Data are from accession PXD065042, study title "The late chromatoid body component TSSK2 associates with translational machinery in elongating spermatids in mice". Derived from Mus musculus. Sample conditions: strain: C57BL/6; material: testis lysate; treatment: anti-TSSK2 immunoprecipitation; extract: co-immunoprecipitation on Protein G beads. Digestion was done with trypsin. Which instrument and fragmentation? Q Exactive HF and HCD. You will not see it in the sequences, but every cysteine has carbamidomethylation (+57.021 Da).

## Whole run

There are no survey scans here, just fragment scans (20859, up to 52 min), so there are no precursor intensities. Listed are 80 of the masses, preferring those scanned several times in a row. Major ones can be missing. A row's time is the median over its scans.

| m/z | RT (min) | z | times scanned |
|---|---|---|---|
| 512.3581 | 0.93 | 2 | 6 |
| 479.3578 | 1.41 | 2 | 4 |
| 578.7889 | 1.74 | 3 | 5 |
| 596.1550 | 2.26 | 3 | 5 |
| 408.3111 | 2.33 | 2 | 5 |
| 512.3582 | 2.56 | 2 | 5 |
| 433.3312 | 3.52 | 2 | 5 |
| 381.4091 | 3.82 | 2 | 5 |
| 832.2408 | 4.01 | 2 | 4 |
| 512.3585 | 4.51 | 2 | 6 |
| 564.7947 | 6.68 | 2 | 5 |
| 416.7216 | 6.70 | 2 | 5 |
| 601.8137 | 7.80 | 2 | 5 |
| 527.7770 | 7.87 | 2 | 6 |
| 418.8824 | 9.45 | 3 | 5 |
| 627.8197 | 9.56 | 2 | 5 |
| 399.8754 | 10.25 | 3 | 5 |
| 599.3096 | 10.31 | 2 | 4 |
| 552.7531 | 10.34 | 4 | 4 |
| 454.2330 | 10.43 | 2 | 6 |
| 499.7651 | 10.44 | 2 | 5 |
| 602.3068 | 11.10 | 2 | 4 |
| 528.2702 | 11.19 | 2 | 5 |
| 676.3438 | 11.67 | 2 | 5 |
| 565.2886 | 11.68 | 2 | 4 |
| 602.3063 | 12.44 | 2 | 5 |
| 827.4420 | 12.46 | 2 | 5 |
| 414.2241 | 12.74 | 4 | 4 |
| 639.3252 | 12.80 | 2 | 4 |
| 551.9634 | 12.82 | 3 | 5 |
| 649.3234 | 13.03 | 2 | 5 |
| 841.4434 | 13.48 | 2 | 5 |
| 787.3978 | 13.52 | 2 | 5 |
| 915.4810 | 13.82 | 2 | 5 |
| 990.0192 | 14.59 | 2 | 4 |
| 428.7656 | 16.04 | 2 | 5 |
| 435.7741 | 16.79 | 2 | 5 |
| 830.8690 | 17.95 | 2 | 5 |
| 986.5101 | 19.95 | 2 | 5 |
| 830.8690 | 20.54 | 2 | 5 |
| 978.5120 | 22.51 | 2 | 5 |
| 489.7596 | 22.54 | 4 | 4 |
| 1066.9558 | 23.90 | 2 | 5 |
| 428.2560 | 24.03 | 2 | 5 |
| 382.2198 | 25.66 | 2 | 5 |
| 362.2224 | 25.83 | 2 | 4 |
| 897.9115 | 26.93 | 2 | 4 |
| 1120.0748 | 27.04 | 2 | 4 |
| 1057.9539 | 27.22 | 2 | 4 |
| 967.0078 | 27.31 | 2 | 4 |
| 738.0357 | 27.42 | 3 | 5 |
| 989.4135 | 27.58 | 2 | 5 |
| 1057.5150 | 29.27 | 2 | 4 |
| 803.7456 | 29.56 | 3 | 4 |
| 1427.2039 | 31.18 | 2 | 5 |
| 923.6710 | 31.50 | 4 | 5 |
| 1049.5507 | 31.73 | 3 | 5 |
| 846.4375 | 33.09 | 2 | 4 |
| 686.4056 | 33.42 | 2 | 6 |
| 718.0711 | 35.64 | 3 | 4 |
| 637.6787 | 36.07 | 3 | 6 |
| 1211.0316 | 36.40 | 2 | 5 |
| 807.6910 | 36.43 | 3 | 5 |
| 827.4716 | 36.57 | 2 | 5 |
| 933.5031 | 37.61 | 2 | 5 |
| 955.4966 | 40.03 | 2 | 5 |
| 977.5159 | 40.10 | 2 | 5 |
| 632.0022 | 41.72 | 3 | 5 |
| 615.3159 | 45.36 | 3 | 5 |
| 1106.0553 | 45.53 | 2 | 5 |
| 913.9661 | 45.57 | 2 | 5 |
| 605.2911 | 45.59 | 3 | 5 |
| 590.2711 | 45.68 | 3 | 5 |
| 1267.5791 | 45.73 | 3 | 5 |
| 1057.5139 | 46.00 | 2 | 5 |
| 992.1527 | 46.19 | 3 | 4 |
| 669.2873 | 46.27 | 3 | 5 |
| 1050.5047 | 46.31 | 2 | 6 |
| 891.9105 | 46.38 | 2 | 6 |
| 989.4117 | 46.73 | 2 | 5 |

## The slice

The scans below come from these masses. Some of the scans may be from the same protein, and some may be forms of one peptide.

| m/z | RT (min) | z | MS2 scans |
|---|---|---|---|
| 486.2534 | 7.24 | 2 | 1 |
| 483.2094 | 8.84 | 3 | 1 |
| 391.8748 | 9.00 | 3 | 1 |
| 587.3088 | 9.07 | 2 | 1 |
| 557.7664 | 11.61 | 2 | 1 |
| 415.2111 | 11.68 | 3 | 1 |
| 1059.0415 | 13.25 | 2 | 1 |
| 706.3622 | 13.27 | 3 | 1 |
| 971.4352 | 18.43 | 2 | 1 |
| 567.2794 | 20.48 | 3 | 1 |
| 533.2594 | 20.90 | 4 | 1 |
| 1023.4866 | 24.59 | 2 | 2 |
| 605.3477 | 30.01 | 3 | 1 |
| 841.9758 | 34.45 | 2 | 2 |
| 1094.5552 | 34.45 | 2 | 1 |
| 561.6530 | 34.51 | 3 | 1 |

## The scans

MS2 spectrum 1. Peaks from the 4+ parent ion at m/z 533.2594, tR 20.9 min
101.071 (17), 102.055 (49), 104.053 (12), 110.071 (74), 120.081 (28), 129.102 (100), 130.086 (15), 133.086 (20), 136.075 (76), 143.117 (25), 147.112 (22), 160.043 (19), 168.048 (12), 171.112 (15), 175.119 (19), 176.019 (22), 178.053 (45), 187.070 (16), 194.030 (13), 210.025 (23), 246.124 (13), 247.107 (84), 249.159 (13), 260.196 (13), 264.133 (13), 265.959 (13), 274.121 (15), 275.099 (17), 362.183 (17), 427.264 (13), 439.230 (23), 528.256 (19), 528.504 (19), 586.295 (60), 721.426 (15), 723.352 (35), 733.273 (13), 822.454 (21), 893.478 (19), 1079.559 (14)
Sequence: QYESQDEVKQAVHFYTR with an M+2 precursor (strong)
Peak identities:
a1: 101.07
Imm-E: 102.06
Imm-H: 110.07
Imm-F: 120.08
Imm-Y: 136.08
AV-28 internal: 143.12
AV internal: 171.11
y1: 175.12
a2: 264.13
b2-18: 274.12
b2-17: 275.10
y5^2: 362.18
VKQA internal: 427.26
y3: 439.23
precursor-18^4: 528.26
precursor-17^4: 528.50
y4: 586.30
y5: 723.35
b6-18: 733.27
y7: 893.48

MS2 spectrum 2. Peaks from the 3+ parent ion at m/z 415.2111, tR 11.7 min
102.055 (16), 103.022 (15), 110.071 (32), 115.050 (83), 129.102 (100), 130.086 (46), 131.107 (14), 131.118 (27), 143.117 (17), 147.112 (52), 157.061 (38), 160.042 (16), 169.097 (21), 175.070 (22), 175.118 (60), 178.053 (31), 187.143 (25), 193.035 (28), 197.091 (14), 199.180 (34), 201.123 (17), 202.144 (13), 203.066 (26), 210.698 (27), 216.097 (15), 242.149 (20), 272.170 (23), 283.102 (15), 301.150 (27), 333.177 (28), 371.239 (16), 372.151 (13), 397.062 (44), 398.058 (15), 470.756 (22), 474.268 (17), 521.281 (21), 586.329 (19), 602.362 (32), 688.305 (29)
Sequence: SDTHRFEVPR (very strong)
Peak identities:
Imm-E: 102.06
Imm-H: 110.07
a2: 175.07
y1: 175.12
b2: 203.07
y2: 272.17
y3: 371.24
y7^2: 470.76
y8^2: 521.28

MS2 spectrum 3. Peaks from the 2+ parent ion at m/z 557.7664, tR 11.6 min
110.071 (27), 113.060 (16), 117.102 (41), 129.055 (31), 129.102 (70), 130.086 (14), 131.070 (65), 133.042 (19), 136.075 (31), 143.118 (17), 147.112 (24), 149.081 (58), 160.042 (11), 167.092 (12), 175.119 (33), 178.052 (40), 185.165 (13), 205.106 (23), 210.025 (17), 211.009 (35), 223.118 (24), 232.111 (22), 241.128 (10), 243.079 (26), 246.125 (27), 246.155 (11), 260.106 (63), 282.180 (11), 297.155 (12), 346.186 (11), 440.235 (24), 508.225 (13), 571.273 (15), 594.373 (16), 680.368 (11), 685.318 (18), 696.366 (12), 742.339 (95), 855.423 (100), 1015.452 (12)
Sequence: VCLGNMGHAR (very strong)
Peak identities:
Imm-H: 110.07
Imm-C(cam): 133.04
y1: 175.12
a2: 232.11
y2: 246.16
b2: 260.11
y4: 440.24
y9^2: 508.23
y5: 571.27
y6: 685.32
y7: 742.34
y8: 855.42
y9: 1015.45

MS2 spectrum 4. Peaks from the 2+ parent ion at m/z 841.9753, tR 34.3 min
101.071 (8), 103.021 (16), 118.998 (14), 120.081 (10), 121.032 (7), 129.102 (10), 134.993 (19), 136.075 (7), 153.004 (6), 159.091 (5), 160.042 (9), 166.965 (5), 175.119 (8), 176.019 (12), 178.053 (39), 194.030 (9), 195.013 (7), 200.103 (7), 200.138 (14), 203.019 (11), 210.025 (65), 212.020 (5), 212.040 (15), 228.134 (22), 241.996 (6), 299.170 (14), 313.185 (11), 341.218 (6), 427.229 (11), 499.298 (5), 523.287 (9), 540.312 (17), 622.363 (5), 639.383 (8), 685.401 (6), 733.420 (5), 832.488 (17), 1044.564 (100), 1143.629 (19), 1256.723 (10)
Sequence: NLAQLVPDVGSITSLR (very strong)
Peak identities:
Imm-Q: 101.07
y1: 175.12
AQ internal: 200.10
a2: 200.14
b2: 228.13
b3: 299.17
LAQ internal: 313.19
QLV internal: 341.22
b4: 427.23
b5-17: 523.29
b5: 540.31
b6-17: 622.36
b6: 639.38
y7: 733.42
y8: 832.49
y10: 1044.56
y11: 1143.63
y12: 1256.72

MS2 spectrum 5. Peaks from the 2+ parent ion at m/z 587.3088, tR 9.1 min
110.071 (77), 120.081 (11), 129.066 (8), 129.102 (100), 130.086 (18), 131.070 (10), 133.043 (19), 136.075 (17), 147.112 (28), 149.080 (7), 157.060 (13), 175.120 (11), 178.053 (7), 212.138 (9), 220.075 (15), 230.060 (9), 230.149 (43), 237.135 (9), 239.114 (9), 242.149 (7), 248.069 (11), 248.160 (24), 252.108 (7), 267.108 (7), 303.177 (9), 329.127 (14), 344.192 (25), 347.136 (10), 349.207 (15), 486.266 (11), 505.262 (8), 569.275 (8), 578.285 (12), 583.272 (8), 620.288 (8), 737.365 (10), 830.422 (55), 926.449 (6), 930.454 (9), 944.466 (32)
Sequence: TKNPLDQETK (very strong)
Peak identities:
y1-18: 129.10
y1-17: 130.09
y1: 147.11
b2-18: 212.14
b2: 230.15
y2: 248.16
b3: 344.19
y4: 505.26
PLDQE internal: 583.27
y5: 620.29
y7: 830.42
b8: 926.45
y8: 944.47

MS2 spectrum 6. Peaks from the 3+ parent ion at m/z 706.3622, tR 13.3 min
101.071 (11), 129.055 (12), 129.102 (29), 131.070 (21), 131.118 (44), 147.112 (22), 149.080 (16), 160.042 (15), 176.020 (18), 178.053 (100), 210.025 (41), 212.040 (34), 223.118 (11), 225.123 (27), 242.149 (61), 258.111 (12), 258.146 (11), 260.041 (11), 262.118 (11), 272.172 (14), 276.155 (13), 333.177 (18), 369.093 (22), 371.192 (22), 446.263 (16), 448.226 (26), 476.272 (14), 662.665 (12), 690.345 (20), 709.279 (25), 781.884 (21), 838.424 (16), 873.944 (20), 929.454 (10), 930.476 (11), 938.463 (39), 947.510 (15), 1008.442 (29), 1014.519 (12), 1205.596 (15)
Sequence: IQEALTQQSQEQKESLEK (strong)
Peak identities:
Imm-Q: 101.07
y1-18: 129.10
y1: 147.11
b2-17: 225.12
b2: 242.15
y2-18: 258.15
y2: 276.16
b3: 371.19
y4: 476.27
y13^2: 781.88
y14^2: 838.42
y15^2: 873.94
y16-18^2: 929.45
y16^2: 938.46
y10: 1205.60

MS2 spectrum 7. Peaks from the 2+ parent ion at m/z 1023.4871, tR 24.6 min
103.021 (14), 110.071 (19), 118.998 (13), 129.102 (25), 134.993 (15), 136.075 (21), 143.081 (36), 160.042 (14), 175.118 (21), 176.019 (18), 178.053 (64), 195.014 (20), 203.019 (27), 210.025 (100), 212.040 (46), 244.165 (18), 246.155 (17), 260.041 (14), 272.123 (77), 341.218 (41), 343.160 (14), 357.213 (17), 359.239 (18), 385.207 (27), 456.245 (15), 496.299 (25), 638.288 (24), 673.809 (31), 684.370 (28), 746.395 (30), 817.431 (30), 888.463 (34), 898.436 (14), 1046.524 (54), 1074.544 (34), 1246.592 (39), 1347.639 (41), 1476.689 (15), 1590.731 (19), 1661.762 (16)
Sequence: AAEIANETGDWAASYHLAR (very strong)
Peak identities:
Imm-H: 110.07
Imm-Y: 136.08
b2: 143.08
y1: 175.12
y2: 246.16
b3: 272.12
a4: 357.21
y3: 359.24
b4: 385.21
b5: 456.25
y4: 496.30
y6: 746.40
y7: 817.43
y8: 888.46
y9: 1074.54
y11: 1246.59
y12: 1347.64
y13: 1476.69
y14: 1590.73
y15: 1661.76

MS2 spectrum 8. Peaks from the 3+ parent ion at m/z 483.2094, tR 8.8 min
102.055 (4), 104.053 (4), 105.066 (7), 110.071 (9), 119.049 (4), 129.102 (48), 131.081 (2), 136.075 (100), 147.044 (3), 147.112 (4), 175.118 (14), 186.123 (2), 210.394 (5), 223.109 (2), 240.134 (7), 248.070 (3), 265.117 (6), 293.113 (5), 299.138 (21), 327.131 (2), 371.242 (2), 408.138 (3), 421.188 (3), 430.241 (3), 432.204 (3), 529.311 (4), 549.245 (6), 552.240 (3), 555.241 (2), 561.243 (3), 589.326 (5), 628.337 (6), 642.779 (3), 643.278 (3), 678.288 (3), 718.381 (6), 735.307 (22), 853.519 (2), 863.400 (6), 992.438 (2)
Sequence: YYEEKGEQMDR (very strong)
Peak identities:
Imm-E: 102.06
Imm-M: 104.05
Imm-Y: 136.08
y1: 175.12
KG internal: 186.12
YE-28 internal: 265.12
YE internal: 293.11
a2: 299.14
b2: 327.13
y3: 421.19
y7^2: 432.20
y4: 549.25
y9-18^2: 552.24
y9^2: 561.24
y10^2: 642.78
y10^2 isotope: 643.28
y5: 678.29
y6: 735.31
y7: 863.40
y8: 992.44

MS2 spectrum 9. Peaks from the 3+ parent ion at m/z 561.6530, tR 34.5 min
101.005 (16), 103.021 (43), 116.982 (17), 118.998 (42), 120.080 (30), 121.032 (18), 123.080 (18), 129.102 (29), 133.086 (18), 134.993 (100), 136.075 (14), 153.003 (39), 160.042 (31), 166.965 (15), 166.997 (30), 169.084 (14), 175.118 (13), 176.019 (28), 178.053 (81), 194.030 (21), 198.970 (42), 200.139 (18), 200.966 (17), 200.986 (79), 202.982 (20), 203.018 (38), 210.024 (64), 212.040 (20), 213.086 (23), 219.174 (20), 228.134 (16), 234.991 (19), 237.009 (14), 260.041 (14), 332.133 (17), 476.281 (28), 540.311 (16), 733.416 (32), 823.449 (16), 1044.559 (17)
The same neutral mass as scan 4, in a different charge state and at about the same time. The peaks in common include scan 4's b2, b5, y1, y7 and y10.
Sequence: NLAQLVPDVGSITSLR (strong)
Peak identities:
y1: 175.12
a2: 200.14
b2: 228.13
y4: 476.28
b5: 540.31
y7: 733.42
y10: 1044.56

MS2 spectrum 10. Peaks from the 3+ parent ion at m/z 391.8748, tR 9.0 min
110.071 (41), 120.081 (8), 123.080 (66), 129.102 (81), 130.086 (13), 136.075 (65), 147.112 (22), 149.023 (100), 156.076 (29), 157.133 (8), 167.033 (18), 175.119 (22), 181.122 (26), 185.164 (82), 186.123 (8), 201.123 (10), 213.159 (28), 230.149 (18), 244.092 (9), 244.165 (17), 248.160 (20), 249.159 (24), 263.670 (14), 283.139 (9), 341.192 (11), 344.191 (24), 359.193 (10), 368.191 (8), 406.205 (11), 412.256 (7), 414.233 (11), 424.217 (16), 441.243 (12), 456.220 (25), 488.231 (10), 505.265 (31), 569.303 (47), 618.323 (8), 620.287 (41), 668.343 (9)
The same neutral mass as scan 5, at another charge and at about the same time. Shared peaks include scan 5's b2, b3, y1, y2, y4 and y5.
Sequence: TKNPLDQETK (very strong)
Peak identities:
y1-18: 129.10
y1-17: 130.09
y1: 147.11
b2: 230.15
y2: 248.16
b3: 344.19
y3-18: 359.19
b4-17: 424.22
b4: 441.24
y4-17: 488.23
y4: 505.27
y5: 620.29

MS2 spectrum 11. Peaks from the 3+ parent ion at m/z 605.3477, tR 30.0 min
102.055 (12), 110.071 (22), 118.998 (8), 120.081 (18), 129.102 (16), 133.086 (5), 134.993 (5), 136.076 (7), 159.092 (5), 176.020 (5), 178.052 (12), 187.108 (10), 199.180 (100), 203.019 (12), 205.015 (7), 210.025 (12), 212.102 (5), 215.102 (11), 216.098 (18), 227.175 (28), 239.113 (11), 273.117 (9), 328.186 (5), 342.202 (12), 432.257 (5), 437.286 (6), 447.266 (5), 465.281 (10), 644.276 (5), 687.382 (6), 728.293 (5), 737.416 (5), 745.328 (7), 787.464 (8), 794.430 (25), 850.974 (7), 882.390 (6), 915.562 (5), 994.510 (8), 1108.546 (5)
Sequence: LLDVLDTEKELLREK (very strong)
Peak identities:
Imm-E: 102.06
y1-18: 129.10
DV-28 internal: 187.11
a2: 199.18
DV internal: 215.10
b2: 227.18
LDV internal: 328.19
b3: 342.20
y3: 432.26
y11^2: 687.38
y6: 787.46
y13^2: 794.43
y14^2: 850.97
y7: 915.56

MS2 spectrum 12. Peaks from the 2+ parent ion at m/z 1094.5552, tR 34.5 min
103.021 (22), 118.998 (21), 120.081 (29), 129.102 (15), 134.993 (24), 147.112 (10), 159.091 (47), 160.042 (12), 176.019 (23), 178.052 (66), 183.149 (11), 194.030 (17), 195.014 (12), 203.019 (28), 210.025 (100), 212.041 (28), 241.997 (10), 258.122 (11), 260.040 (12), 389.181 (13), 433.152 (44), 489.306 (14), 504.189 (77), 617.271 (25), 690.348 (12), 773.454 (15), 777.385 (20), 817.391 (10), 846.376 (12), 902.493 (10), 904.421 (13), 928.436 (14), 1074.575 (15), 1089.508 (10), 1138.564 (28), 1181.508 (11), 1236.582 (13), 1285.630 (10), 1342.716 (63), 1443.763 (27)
Sequence: DMWALQTPTELEGNITQIK (very strong)
Peak identities:
y1-18: 129.10
y1: 147.11
Imm-W: 159.09
b3: 433.15
y4: 489.31
b4: 504.19
b5: 617.27
y7: 773.45
b7: 846.38
y8: 902.49
y12: 1342.72
y13: 1443.76

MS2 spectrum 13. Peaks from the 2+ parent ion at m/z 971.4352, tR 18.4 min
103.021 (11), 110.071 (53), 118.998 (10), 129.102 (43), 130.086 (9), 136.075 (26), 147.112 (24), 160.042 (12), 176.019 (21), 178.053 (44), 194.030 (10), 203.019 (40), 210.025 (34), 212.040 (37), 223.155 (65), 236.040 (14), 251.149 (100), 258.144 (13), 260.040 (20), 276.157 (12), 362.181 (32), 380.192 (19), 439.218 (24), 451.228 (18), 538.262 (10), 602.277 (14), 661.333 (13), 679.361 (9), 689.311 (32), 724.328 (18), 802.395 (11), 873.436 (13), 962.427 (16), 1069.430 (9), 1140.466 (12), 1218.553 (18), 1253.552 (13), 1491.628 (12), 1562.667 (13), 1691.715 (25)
Sequence: HLEASADCGQALSYYEK (very strong)
Peak identities:
Imm-H: 110.07
y1-18: 129.10
y1-17: 130.09
Imm-Y: 136.08
y1: 147.11
a2: 223.16
b2: 251.15
y2-18: 258.14
y2: 276.16
b3-18: 362.18
b3: 380.19
y3: 439.22
b4: 451.23
b5: 538.26
y4: 602.28
y5: 689.31
b7: 724.33
y6: 802.40
y7: 873.44
precursor-18^2: 962.43
b10: 1069.43
b11: 1140.47
y10: 1218.55
b12: 1253.55
y13: 1491.63
y14: 1562.67
y15: 1691.72

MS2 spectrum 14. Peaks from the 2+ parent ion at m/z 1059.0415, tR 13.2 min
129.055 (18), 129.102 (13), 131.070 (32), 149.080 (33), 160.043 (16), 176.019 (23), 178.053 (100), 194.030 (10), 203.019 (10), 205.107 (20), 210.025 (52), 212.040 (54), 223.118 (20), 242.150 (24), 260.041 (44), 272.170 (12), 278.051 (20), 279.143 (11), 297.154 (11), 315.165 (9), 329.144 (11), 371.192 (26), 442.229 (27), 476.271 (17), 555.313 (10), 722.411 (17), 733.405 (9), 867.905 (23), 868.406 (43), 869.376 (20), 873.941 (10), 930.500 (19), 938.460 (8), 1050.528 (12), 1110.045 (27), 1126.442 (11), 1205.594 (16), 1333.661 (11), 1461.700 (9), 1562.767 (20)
Same neutral mass as scan 6, in a different charge state and at about the same time. Shared peaks include that scan's b2, b3, y4, y10, y15^2 and y16^2.
Sequence: IQEALTQQSQEQKESLEK (very strong)
Peak identities:
y1-18: 129.10
b2: 242.15
QEA internal: 329.14
b3: 371.19
b4: 442.23
y4: 476.27
b5: 555.31
y6: 733.41
y15^2: 873.94
y16^2: 938.46
precursor-17^2: 1050.53
y10: 1205.59
y11: 1333.66
y12: 1461.70
y13: 1562.77

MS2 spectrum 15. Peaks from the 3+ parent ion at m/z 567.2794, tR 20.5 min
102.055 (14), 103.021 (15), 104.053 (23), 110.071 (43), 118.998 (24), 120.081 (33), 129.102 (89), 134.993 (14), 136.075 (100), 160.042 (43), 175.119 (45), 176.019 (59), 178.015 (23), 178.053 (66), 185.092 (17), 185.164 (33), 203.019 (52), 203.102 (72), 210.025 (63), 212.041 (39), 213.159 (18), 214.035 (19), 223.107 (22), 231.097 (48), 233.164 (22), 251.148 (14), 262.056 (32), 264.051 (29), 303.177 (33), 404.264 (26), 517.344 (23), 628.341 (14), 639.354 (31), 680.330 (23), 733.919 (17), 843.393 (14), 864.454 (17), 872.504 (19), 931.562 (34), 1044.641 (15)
Sequence: RLPSANMSYYVDQR (strong)
Peak identities:
Imm-M: 104.05
Imm-Y: 136.08
y1: 175.12
y2: 303.18
b6: 639.35
y5: 680.33
y6: 843.39

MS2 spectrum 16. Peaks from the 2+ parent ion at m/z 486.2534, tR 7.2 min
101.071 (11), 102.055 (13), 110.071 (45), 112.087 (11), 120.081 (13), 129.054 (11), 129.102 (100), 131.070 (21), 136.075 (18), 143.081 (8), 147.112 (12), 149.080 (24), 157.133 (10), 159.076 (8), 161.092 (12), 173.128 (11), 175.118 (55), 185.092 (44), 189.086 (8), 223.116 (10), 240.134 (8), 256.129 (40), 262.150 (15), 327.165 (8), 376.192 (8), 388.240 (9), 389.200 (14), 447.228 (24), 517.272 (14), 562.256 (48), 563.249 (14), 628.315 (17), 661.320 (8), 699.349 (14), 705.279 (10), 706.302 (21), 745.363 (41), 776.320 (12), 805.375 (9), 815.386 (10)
Sequence: (+42.01)-AAAAGAEGRR (very strong)
Peak identities:
Imm-E: 102.06
Imm-R-17: 112.09
y1: 175.12
b2: 185.09
b3: 256.13
b4: 327.17
y3: 388.24
y6-17: 628.32
y7-17: 699.35

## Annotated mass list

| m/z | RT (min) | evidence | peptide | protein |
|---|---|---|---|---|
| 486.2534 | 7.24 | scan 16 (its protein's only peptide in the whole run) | (+42.01)-AAAAGAEGRR | Znf598 (rests on one peptide) |
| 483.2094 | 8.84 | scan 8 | YYEEKGEQMDR | Ift140 |
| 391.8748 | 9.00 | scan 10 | TKNPLDQETK | Ift140 |
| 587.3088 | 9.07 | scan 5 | TKNPLDQETK | Ift140 |
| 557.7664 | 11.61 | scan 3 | VCLGNMGHAR | Ift140 |
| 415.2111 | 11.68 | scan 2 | SDTHRFEVPR | Ift140 |
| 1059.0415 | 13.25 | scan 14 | IQEALTQQSQEQKESLEK | Ccdc91 |
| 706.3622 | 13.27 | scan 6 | IQEALTQQSQEQKESLEK | Ccdc91 |
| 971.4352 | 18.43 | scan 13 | HLEASADCGQALSYYEK | Ift140 |
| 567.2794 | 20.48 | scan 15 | RLPSANMSYYVDQR | Ift140 |
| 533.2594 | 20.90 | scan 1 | QYESQDEVKQAVHFYTR with an M+2 precursor | Ift140 |
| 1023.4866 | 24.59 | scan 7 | AAEIANETGDWAASYHLAR | Ift140 |
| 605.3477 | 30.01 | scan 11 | LLDVLDTEKELLREK | Ccdc91 |
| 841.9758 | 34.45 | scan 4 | NLAQLVPDVGSITSLR | Ift140 |
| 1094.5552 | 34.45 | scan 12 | DMWALQTPTELEGNITQIK | Ift140 |
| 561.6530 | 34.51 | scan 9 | NLAQLVPDVGSITSLR | Ift140 |

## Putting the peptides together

- Scans 1, 2, 3, 4, 5, 7, 8, 9, 10, 12, 13 and 15: 10 peptides of Intraflagellar transport protein 140 homolog (Ift140, E9PY46). These scans cover residues 367-385, 561-576, 823-832, 911-937, 1001-1036, 1074-1084, 1320-1329 and 1406-1419 of its 1464 residues.
- Scans 6, 11 and 14: 2 peptides of Coiled-coil domain-containing protein 91 (Ccdc91, Q9D8L5). These scans cover residues 259-291 of its 442 residues.